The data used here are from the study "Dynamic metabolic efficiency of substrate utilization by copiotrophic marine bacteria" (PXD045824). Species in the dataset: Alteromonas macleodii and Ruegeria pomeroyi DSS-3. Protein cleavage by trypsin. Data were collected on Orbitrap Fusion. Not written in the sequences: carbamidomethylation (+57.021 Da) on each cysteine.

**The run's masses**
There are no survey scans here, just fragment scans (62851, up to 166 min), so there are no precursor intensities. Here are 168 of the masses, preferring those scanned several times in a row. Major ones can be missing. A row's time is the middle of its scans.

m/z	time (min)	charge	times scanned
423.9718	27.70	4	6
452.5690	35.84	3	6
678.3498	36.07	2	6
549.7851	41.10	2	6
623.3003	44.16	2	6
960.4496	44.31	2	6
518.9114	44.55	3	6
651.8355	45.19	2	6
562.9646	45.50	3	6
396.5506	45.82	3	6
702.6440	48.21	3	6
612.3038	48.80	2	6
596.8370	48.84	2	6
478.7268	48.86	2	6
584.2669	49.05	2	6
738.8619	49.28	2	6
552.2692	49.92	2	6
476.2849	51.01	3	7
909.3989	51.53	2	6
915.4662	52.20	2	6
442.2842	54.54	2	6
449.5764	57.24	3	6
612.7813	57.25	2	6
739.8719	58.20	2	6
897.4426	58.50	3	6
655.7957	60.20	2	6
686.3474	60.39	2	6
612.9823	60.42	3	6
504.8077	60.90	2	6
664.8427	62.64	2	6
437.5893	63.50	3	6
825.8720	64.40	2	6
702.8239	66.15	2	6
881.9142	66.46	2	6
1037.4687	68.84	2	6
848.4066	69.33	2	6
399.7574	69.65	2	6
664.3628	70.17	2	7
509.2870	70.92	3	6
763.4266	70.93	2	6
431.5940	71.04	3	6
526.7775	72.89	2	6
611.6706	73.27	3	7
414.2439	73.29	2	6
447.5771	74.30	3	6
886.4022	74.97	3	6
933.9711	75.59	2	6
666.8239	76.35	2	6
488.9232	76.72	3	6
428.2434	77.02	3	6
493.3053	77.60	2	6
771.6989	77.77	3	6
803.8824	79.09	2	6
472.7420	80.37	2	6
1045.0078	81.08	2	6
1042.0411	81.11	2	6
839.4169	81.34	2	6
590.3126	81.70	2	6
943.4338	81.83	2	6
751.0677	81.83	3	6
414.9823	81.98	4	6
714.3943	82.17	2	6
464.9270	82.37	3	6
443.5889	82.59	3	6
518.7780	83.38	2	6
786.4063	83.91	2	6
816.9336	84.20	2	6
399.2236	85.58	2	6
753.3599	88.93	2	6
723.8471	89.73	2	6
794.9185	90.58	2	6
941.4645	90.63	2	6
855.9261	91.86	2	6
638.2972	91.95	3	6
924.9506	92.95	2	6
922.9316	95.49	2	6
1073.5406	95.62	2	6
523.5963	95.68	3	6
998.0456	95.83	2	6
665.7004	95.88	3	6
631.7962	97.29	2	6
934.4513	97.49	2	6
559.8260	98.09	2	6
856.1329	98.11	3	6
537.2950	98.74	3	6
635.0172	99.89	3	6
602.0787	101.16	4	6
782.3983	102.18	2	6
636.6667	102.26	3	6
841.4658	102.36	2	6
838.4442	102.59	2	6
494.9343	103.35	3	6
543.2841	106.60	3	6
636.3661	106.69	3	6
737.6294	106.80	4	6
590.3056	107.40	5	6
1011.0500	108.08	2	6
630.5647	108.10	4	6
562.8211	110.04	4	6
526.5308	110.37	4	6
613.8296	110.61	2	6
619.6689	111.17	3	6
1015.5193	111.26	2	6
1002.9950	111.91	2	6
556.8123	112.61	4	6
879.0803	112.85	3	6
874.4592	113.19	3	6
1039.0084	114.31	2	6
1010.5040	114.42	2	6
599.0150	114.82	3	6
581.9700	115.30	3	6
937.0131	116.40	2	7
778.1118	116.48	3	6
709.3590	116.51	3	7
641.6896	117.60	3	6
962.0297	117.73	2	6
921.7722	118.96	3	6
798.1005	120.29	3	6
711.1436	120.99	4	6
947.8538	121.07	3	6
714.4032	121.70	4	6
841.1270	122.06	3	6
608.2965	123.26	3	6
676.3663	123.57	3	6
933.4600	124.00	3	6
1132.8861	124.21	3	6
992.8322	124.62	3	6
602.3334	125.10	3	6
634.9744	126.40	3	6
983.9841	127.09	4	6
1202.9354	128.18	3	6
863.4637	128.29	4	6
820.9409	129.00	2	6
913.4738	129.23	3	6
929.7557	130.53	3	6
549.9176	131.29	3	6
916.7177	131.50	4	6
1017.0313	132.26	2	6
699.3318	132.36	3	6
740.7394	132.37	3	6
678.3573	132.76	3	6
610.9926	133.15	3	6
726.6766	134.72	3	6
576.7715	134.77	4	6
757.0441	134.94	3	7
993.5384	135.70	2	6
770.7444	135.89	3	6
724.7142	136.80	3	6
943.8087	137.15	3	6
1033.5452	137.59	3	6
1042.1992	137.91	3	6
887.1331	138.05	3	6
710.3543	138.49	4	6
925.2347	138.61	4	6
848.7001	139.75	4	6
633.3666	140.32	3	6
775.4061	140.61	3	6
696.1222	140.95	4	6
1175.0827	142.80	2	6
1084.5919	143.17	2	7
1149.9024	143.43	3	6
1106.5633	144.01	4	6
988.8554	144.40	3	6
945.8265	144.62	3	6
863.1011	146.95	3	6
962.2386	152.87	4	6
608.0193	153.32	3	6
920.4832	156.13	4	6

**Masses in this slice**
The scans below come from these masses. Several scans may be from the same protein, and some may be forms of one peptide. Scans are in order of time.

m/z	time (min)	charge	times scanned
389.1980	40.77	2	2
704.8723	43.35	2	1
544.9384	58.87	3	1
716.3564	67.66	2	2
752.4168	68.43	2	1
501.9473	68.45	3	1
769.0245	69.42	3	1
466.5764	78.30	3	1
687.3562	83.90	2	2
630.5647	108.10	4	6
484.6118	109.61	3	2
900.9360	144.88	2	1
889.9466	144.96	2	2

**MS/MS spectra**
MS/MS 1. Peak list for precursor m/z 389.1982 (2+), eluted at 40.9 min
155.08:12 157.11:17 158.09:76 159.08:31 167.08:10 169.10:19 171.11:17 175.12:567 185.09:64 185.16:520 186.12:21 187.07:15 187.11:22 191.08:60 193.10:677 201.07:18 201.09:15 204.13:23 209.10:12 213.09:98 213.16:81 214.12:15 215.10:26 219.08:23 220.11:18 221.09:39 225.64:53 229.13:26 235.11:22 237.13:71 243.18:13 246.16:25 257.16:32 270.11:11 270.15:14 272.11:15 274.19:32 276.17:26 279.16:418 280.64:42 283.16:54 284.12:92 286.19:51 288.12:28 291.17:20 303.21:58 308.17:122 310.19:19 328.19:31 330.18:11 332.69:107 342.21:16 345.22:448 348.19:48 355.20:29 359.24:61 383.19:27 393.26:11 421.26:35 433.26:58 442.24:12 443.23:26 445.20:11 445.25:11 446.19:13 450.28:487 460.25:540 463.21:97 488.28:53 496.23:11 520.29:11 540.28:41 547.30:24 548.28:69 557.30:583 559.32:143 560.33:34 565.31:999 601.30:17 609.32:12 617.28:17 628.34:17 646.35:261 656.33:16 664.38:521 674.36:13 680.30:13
Top hit: MSAELAR
Certainty: secure, 98%
Labelled peaks:
157.11 y1-18
158.09 y1-17
175.12 y1
191.08 a2
201.07 b2-18
219.08 b2
229.13 y2-17
246.16 y2
272.11 b3-18
342.21 y3-17
359.24 y3
488.28 y4
559.32 y5
628.34 y6-18
646.35 y6

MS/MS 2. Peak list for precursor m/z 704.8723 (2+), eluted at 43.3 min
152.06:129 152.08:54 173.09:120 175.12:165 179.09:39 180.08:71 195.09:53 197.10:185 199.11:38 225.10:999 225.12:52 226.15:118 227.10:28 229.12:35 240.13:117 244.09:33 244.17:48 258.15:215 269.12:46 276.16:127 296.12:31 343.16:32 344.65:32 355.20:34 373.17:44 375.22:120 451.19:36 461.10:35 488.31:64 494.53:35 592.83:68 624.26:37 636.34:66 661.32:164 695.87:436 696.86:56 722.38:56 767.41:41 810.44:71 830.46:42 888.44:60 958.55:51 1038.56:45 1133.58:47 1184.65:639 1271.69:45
Top hit: HSPEKVQDIVEK
Certainty: secure, 99%
Labelled peaks:
197.10 a2
199.11 PE-28 internal
225.10 b2
227.10 PE internal
229.12 DI internal
244.09 QD internal
258.15 y2-18
276.16 y2
355.20 PEK internal
375.22 y3
451.19 b4
488.31 y4
592.83 y10^2
636.34 y11^2
695.87 precursor-18^2
830.46 y7
958.55 y8
1133.58 b10
1184.65 y10
1271.69 y11

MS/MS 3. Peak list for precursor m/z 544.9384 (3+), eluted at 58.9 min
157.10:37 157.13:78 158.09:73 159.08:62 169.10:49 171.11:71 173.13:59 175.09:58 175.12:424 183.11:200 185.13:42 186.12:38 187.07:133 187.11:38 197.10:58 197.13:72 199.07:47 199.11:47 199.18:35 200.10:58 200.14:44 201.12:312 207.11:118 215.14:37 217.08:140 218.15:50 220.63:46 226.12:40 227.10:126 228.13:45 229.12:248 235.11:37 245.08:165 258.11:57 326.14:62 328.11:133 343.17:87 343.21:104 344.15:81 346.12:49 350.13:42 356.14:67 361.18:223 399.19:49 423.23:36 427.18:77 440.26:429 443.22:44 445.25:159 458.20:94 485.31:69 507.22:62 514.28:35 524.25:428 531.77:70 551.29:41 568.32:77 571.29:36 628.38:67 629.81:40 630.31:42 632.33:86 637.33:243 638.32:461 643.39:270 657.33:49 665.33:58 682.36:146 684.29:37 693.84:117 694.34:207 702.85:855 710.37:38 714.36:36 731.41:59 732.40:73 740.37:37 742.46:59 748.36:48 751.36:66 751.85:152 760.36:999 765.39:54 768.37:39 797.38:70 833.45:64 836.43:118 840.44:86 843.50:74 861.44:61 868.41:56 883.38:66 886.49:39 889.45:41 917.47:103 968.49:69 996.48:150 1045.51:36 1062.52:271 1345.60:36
Top hit: LDEGRPEAQLYGER
Certainty: secure, 99%
Labelled peaks:
158.09 y1-17
159.08 EG-28 internal
175.12 y1
187.07 EG internal
199.11 PE-28 internal
200.10 AQ internal
201.12 a2
217.08 DE-28 internal
227.10 PE internal
229.12 b2
245.08 DE internal
343.17 y3-18
344.15 y3-17
350.13 YGE internal
361.18 y3
399.19 b7^2
458.20 DEGR internal
507.22 y4-17
524.25 y4
531.77 y9^2
571.29 b5
629.81 y11-17^2
630.31 y11-17^2 isotope
637.33 y5
638.32 y11^2
665.33 b12^2
693.84 y12-18^2
694.34 y12-17^2
702.85 y12^2
748.36 y6-17
751.36 y13-18^2
751.85 y13-17^2
760.36 y13^2
765.39 y6
797.38 b7
836.43 y7
868.41 b8
996.48 b9
1062.52 y9
Likely interfering peptide: AKLTAPEELNQPPAR, 3+, precursor 545.63. Ions: b2 200.14, y3 343.21, y4 440.26, b5 485.31, y6 682.36, b8 840.44

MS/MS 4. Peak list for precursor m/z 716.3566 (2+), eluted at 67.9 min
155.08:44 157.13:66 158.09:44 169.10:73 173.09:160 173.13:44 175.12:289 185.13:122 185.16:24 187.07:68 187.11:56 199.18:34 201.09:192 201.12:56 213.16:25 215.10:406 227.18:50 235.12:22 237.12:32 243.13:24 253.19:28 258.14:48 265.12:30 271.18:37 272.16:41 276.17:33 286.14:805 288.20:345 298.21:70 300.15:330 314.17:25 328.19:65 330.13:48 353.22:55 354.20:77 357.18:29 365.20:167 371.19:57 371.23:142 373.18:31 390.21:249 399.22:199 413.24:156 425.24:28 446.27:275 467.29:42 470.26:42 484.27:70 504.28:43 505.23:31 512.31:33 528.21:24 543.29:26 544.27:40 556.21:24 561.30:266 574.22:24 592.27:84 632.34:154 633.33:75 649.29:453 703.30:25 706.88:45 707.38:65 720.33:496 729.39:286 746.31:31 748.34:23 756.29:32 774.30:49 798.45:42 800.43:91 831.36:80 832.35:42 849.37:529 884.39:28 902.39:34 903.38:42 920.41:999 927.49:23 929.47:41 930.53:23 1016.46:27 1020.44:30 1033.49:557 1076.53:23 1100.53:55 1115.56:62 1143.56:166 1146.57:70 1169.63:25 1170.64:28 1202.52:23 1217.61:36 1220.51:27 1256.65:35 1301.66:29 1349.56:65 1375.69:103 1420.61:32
Top hit: VDALLAEAGSDNTR
Certainty: secure, 99%
Labelled peaks:
157.13 AL-28 internal
158.09 y1-17
175.12 y1
185.13 AL internal
187.07 DA internal
187.11 a2
199.18 LL-28 internal
215.10 b2
227.18 LL internal
258.14 a3
276.17 y2
286.14 b3
298.21 ALL internal
300.15 DAL internal
314.17 LAE internal
371.23 a4
373.18 y3-17
390.21 y3
399.22 b4
413.24 DALL internal
512.31 b5
592.27 y5
649.29 y6
703.30 y7-17
720.33 y7
831.36 y8-18
832.35 y8-17
849.37 y8
902.39 y9-18
903.38 y9-17
920.41 y9
1016.46 y10-17
1033.49 y10
1146.57 y11
1217.61 y12
Likely interfering peptide: AEEYGSHPTTFEAPADGTIR, 3+, precursor 717.00. Ions: b2 201.09, y2 288.20, b3 330.13, y4 446.27, y5 561.30, y6 632.34, y7 729.39, b7 774.30, y8 800.43, y9 929.47, y10 1076.53, b11 1220.51, b12 1349.56, y13 1375.69, b13 1420.61

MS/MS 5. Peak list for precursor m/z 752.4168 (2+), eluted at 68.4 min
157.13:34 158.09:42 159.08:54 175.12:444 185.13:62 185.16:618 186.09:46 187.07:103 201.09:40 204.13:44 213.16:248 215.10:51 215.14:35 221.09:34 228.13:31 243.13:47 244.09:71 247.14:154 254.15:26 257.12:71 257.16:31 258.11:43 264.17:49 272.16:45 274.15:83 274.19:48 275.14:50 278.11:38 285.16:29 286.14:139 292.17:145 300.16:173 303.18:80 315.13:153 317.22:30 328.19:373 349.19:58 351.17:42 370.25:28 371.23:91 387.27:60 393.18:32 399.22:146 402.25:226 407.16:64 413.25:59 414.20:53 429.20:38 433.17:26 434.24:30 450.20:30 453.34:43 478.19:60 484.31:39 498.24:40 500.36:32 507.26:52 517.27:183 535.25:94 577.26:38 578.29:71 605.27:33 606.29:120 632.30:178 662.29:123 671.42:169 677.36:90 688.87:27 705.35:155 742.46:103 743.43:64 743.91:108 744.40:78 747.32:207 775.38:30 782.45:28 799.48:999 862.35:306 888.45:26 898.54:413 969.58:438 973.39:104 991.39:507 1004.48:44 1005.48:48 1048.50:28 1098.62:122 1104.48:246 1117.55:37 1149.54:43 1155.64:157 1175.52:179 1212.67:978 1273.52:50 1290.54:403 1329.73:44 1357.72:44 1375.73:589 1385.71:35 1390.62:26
Top hit: KYGGEAVGAGNILVR
Certainty: secure, 99%
Labelled peaks:
158.09 y1-17
159.08 GE-28 internal
175.12 y1
186.09 GAG internal
187.07 GE internal
201.09 EA internal
221.09 YG internal
228.13 NI internal
244.09 GGE internal
257.16 y2-17
258.11 GEA internal
264.17 a2
274.15 b2-18
274.19 y2
275.14 b2-17
278.11 YGG internal
285.16 GNI internal
292.17 b2
300.16 EAV internal
315.13 GGEA internal
349.19 b3
370.25 y3-17
387.27 y3
407.16 YGGE internal
500.36 y4
507.26 a5
535.25 b5
578.29 a6
606.29 b6
671.42 y6
677.36 a7
705.35 b7
742.46 y7
743.91 precursor-17^2
782.45 y8-17
799.48 y8
898.54 y9
969.58 y10
1004.48 b11
1005.48 b11 isotope
1098.62 y11
1117.55 b12
1155.64 y12
1212.67 y13
1329.73 b14
1357.72 y14-18
1375.73 y14
Likely interfering peptide: LVDALEDDDDVQR, 2+, precursor 751.85. Ions: b2 213.16, y2 303.18, b3 328.19, b4 399.22, y3 402.25, y4 517.27, y5 632.30, y6 747.32, y7 862.35, y8 991.39, y9 1104.48, y10 1175.52, y11 1290.54

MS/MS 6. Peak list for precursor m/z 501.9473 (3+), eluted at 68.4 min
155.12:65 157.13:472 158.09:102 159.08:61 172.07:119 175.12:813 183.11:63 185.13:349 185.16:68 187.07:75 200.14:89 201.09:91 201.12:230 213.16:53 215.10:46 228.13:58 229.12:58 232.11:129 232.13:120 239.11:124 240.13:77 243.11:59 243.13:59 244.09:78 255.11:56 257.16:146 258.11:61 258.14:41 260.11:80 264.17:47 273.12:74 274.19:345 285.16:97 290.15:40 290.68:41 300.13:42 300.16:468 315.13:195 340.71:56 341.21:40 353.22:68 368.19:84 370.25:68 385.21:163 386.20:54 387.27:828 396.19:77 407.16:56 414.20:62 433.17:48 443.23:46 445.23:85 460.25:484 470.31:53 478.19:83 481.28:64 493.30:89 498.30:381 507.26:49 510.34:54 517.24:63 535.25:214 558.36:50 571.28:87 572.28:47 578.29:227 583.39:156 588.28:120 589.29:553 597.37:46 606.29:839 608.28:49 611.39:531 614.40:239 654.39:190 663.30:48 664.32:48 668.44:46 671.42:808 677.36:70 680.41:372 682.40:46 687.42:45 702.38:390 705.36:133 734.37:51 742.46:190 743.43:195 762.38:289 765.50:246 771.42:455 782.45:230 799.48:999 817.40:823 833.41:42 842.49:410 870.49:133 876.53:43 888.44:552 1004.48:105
The same neutral mass as scan 5, at another charge and at about the same time. The peaks in common include that scan's b7, b11, y1, y2, y3, y6, y7 and y8.
Top hit: KYGGEAVGAGNILVR
Certainty: secure, 99%
Labelled peaks:
158.09 y1-17
175.12 y1
228.13 AVG internal
243.11 AGN internal
244.09 GGE internal
257.16 y2-17
258.11 GEA internal
264.17 a2
274.19 y2
285.16 GNI internal
300.13 GAGN internal
300.16 EAV internal
315.13 GGEA internal
370.25 y3-17
387.27 y3
407.16 YGGE internal
507.26 a5
517.24 b5-18
535.25 b5
578.29 a6
588.28 b6-18
597.37 y5-17
606.29 b6
614.40 y5
654.39 y6-17
671.42 y6
677.36 a7
705.36 b7
742.46 y7
762.38 b8
782.45 y8-17
799.48 y8
833.41 b9
1004.48 b11

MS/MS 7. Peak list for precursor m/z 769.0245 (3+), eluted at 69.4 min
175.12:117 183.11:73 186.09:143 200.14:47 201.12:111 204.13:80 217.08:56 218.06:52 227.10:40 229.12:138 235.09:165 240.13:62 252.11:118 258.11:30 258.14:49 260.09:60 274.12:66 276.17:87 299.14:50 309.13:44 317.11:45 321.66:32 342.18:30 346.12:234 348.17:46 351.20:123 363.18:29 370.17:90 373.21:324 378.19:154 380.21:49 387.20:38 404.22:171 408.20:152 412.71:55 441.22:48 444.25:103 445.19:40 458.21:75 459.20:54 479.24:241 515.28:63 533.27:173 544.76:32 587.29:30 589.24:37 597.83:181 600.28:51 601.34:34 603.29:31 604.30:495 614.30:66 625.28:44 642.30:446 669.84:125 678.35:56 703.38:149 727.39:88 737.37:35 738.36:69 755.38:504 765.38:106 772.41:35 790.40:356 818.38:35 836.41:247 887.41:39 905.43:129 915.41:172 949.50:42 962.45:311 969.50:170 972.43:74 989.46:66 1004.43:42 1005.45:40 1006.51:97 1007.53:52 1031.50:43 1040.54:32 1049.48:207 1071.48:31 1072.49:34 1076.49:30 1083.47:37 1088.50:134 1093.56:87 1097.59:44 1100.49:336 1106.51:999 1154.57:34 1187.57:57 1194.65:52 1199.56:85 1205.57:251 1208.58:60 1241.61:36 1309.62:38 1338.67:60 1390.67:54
Top hit: HNGVAYLCGQVGSGDSVAEQTR
Certainty: secure, 99%
Labelled peaks:
175.12 y1
186.09 GQ internal
218.06 CG internal
235.09 b2-17
240.13 SVA-18 internal
252.11 b2
258.14 SVA internal
260.09 SGD internal
274.12 LC internal
276.17 y2
309.13 b3
317.11 GSGD internal
321.66 b6^2
342.18 NGVA internal
346.12 CGQ internal
378.19 b7^2
380.21 a4
387.20 y3-17
404.22 y3
408.20 b4
458.21 b8^2
459.20 LCGQ internal
479.24 b5
533.27 y4
544.76 y11-18^2
600.28 b11^2
603.29 y12^2
604.30 y5
614.30 a6
625.28 b6-17
642.30 b6
703.38 y6
727.39 a7
737.37 b7-18
738.36 b7-17
755.38 b7
790.40 y7
887.41 a8
905.43 y8
915.41 b8
962.45 y9
972.43 b9
1049.48 y10
1083.47 b10-17
1088.50 y11-18
1100.49 b10
1106.51 y11
1187.57 y12-18
1199.56 b11
1205.57 y12

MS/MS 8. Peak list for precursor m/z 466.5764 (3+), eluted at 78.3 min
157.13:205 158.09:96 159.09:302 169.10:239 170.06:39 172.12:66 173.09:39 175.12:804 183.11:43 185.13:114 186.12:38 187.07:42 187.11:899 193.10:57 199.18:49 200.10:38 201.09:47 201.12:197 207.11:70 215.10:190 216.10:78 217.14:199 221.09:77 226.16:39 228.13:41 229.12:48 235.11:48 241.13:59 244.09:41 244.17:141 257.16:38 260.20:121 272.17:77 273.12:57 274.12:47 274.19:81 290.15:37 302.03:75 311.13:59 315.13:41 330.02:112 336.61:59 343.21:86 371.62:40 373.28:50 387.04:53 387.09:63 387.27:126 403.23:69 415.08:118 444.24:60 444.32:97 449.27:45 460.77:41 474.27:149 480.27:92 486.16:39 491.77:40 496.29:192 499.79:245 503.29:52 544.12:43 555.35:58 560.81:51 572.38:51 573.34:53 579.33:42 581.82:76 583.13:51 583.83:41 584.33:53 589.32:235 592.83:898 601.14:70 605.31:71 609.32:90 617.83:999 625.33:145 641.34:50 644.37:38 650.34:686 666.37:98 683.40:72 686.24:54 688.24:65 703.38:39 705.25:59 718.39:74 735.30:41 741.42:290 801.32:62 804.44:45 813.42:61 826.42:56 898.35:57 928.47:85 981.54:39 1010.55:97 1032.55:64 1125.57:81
Top hit: no confident match

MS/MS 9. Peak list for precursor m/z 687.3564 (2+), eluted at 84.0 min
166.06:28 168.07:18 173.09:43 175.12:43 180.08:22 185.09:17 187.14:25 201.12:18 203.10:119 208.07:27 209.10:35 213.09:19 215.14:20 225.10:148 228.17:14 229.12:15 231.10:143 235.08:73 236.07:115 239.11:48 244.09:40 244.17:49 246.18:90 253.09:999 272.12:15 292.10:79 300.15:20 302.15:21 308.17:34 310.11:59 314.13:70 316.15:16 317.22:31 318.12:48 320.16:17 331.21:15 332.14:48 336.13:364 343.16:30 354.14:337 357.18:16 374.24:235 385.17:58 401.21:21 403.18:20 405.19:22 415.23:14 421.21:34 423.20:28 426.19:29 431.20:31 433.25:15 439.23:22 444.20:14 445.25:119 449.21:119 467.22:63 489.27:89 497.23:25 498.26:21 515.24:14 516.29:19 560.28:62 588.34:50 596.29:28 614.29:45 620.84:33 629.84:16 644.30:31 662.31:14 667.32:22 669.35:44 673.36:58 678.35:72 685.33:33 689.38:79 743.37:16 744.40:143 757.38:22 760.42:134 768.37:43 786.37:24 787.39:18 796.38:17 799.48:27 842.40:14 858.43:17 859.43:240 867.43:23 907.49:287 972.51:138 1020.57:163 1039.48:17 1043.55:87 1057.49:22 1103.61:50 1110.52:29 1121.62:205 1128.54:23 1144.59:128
Top hit: DHTIFATVDGAVK
Certainty: secure, 99%
Labelled peaks:
173.09 AT internal
187.14 TI-28 internal
201.12 TV internal
215.14 TI internal
225.10 a2
228.17 y2-18
235.08 b2-18
239.11 HT internal
244.09 DGA internal
246.18 y2
253.09 b2
272.12 VDG internal
302.15 FAT-18 internal
317.22 y3
320.16 FAT internal
336.13 b3-18
343.16 VDGA internal
354.14 b3
374.24 y4
433.25 TIFA internal
439.23 a4
449.21 b4-18
467.22 b4
489.27 y5
588.34 y6
596.29 b5-18
614.29 b5
620.84 y12-18^2
629.84 y12^2
667.32 b6-18
678.35 precursor-18^2
685.33 b6
689.38 y7
760.42 y8
768.37 b7-18
786.37 b7
867.43 b8-18
907.49 y9
1020.57 y10
1039.48 b10-18
1057.49 b10
1103.61 y11-18
1110.52 b11-18
1121.62 y11
1128.54 b11
Likely interfering peptide: TETALDALDNGVR, 2+, precursor 687.85. Ions: y1 175.12, b2 231.10, y3 331.21, b3 332.14, b4 403.18, y4 445.25, y5 560.28, y6 673.36, y7 744.40, y8 859.43, y9 972.51, y10 1043.55, y11 1144.59

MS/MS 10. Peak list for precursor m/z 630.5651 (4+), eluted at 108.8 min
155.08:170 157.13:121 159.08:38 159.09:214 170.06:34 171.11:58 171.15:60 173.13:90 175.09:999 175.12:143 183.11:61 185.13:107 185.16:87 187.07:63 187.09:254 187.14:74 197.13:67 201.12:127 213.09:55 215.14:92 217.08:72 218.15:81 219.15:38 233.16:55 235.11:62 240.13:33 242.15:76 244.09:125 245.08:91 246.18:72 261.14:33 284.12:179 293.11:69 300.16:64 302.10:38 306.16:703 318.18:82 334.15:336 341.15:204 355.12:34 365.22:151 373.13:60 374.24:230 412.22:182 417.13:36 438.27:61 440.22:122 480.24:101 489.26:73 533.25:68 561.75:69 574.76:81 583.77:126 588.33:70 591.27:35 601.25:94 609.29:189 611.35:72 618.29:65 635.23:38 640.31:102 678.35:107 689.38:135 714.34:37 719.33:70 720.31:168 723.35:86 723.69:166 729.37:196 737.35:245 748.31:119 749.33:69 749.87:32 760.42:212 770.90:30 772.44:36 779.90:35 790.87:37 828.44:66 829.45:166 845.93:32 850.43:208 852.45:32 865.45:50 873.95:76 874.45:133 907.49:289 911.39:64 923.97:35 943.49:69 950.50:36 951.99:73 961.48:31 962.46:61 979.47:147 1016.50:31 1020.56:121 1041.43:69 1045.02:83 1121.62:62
Against scan 9, the neutral mass is about 1145.53 Da heavier. The peaks in common include scan 9's y2, y4, y5, y6, y7, y8, y9 and y11.
Top hit: FWPGEGVGMGKDHTIFATVDGAVK
Certainty: secure, 99%
Labelled peaks:
159.09 immonium W
244.09 GEG internal
246.18 y2
284.12 PGE internal
306.16 a2
334.15 b2
341.15 PGEG internal
374.24 y4
440.22 PGEGV internal
489.26 y5
588.33 y6
678.35 y13-18^2
689.38 y7
729.37 y22^3
760.42 y8
770.90 y15-18^2
873.95 y17^2
874.45 y17^2 isotope
907.49 y9
951.99 y19^2
1016.50 y20^2
1045.02 y21^2
1121.62 y11
Likely interfering peptide: IADEGDFYEIQEDFAK, 3+, precursor 630.62. Ions: b2 185.13, y2 218.15, b3 300.16, y3 365.22, y4 480.24, b6 601.25, y5 609.29, y6 737.35, b7 748.31, y7 850.43, y8 979.47

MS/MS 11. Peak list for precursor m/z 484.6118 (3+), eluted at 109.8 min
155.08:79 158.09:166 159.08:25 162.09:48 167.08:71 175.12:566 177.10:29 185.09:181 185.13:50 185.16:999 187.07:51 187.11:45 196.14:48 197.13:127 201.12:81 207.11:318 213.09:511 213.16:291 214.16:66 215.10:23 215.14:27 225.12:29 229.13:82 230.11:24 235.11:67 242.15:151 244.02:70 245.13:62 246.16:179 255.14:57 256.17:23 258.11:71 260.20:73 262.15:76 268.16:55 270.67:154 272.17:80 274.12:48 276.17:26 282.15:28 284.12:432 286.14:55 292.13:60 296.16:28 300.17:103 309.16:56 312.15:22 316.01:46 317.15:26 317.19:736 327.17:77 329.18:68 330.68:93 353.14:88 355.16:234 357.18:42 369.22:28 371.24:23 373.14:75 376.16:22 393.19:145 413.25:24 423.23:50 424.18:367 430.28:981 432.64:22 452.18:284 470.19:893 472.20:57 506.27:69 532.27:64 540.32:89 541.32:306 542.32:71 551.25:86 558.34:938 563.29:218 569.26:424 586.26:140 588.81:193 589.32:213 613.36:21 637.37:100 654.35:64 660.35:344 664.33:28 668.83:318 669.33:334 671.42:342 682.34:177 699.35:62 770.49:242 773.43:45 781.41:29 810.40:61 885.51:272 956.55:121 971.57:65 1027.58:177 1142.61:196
Top hit: LVPDAADVLQIAAR
Certainty: secure, 99%
Labelled peaks:
158.09 y1-17
159.08 DA-28 internal
175.12 y1
185.09 PD-28 internal
185.13 IA internal
185.16 a2
187.07 DA internal
187.11 DV-28 internal
197.13 VP internal
213.09 PD internal
213.16 b2
214.16 LQ-28 internal
215.10 DV internal
229.13 y2-17
242.15 LQ internal
246.16 y2
256.17 IAA internal
258.11 DAA internal
284.12 PDA internal
286.14 ADV internal
300.17 y3-17
312.15 VPD internal
317.19 y3
355.16 PDAA internal
357.18 AADV internal
373.14 DAAD internal
413.25 y4-17
430.28 y4
470.19 PDAAD internal
558.34 y5
563.29 y11-17^2
569.26 PDAADV internal
654.35 a7
664.33 b7-18
671.42 y6
682.34 b7
770.49 y7
781.41 b8
885.51 y8
956.55 y9
1027.58 y10
1142.61 y11

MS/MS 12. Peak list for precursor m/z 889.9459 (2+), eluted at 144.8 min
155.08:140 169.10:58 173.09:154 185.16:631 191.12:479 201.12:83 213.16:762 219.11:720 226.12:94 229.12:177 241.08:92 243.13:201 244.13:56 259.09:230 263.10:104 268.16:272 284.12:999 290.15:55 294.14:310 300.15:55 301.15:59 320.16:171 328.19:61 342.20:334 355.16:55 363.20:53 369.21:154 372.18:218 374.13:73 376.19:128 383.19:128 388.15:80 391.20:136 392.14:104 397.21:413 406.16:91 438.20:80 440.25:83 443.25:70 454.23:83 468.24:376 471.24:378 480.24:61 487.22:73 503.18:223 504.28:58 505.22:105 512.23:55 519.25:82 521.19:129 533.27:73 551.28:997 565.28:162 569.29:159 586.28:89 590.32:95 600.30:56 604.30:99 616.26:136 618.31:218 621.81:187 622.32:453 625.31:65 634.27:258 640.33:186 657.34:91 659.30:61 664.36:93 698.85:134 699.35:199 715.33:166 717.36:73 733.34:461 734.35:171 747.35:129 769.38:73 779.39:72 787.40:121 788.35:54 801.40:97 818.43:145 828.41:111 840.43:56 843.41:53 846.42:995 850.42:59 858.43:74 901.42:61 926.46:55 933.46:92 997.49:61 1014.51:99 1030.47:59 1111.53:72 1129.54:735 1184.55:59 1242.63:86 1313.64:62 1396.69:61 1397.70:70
Top hit: VLEEFDLPADLATAFAG
Certainty: secure, 99%
Labelled peaks:
185.16 a2
213.16 b2
226.12 ATA-18 internal
244.13 ATA internal
284.12 PAD internal
290.15 AFA internal
294.14 y3
300.15 ADL internal
320.16 TAF internal
342.20 b3
372.18 LEE internal
374.13 EFD-18 internal
376.19 FDL internal
388.15 EEF-18 internal
391.20 ATAF internal
392.14 EFD internal
397.21 DLPA internal
406.16 EEF internal
443.25 a4
468.24 PADLA internal
471.24 b4
519.25 LEEF internal
521.19 EEFD internal
569.29 PADLAT internal
590.32 a5
600.30 b5-18
618.31 b5
715.33 b6-18
733.34 b6
818.43 a7
828.41 b7-18
846.42 b7
933.46 y10
1014.51 b9
1111.53 b10-18
1129.54 b10
1396.69 b13-18

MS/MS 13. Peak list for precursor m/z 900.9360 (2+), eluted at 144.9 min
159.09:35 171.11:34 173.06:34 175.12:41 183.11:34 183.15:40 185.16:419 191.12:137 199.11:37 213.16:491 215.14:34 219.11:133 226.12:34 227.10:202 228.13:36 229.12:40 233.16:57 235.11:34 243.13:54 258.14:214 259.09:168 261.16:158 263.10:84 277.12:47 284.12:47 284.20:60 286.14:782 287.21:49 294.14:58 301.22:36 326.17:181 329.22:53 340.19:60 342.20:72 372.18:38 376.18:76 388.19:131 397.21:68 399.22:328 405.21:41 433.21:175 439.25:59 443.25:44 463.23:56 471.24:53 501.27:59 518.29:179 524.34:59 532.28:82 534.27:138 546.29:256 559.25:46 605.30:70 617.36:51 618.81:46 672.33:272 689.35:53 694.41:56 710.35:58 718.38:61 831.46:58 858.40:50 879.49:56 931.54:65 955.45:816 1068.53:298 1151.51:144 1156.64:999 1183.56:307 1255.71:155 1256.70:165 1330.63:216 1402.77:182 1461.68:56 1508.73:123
Relative to scan 12, the neutral mass is about 21.98 Da heavier. Recurring here: scan 12's b2, b3, b4 and y3. Shifted by that mass: scan 12's b10 to 1151.51, y10 to 955.45.
Top hit: VLEEFDLPADLATAFAG plus a sodium ion in place of a proton (+21.982 Da), site not determined
Certainty: probable, 90%
Labelled peaks:
185.16 a2
213.16 b2
294.14 y3
326.17 DLP internal
342.20 b3
376.18 FDL internal
397.21 DLPA internal
443.25 a4
471.24 b4
858.40 y9
955.45 y10
1068.53 y11
1151.51 b10
1183.56 y12
1330.63 y13

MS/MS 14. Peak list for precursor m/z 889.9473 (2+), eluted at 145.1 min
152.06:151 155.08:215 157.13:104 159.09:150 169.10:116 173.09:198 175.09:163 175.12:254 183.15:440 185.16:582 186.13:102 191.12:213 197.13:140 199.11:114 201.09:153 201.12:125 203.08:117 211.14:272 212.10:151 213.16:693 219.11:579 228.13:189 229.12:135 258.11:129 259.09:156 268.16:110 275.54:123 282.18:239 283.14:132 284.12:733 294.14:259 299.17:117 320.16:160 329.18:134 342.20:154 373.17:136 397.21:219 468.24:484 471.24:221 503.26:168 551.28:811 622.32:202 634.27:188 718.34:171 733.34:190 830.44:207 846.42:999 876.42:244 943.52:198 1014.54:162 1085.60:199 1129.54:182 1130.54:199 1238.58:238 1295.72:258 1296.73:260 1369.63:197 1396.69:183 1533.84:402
Same precursor as scan 12 and at about the same time. Shared peaks include scan 12's b2, b3, b4, b6, b7, b10 and y3.
Top hit: VLEEFDLPADLATAFAG
Certainty: probable, 90%
Labelled peaks:
185.16 a2
213.16 b2
282.18 LPA internal
284.12 PAD internal
294.14 y3
320.16 TAF internal
342.20 b3
397.21 DLPA internal
468.24 PADLA internal
471.24 b4
733.34 b6
846.42 b7
1129.54 b10
1130.54 b10 isotope
1396.69 b13-18

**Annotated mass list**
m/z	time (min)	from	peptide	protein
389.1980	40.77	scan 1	MSAELAR	Glutamyl-tRNA synthetase (Q5LKQ7)
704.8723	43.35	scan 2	HSPEKVQDIVEK	Glutamyl-tRNA synthetase (Q5LKQ7)
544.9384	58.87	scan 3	LDEGRPEAQLYGER	Glutamyl-tRNA synthetase (Q5LKQ7)
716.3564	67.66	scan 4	VDALLAEAGSDNTR	Endoribonuclease L-PSP family protein (Q5LP99)
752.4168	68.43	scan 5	KYGGEAVGAGNILVR	rpmA
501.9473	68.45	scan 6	KYGGEAVGAGNILVR	rpmA
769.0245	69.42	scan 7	HNGVAYLCGQVGSGDSVAEQTR	Endoribonuclease L-PSP family protein (Q5LP99)
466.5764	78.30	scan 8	unknown	-
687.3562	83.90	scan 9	DHTIFATVDGAVK	rpmA
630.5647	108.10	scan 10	FWPGEGVGMGKDHTIFATVDGAVK	rpmA
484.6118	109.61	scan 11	LVPDAADVLQIAAR	Glutamyl-tRNA synthetase (Q5LKQ7)
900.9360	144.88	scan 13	VLEEFDLPADLATAFAG with a sodium ion in place of a proton (+21.982 Da); the site is not settled	Glutamyl-tRNA synthetase (Q5LKQ7)
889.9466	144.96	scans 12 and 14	VLEEFDLPADLATAFAG	Glutamyl-tRNA synthetase (Q5LKQ7)

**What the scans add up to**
- Scans 1, 2, 3, 11, 12, 13 and 14: 5 peptides of Glutamyl-tRNA synthetase (SPOA0324, Q5LKQ7). These scans cover residues 22-56, 147-158 and 171-187 of its 187 residues.
- Scans 4 and 7: 2 peptides of Endoribonuclease L-PSP family protein (SPO2949, Q5LP99). These scans cover residues 18-39 and 45-58 of its 114 residues.
- Scans 5, 6, 9 and 10: 3 peptides of Large ribosomal subunit protein bL27 (rpmA, Q5LRY1). These scans cover residues 25-39 and 45-68 of its 89 residues.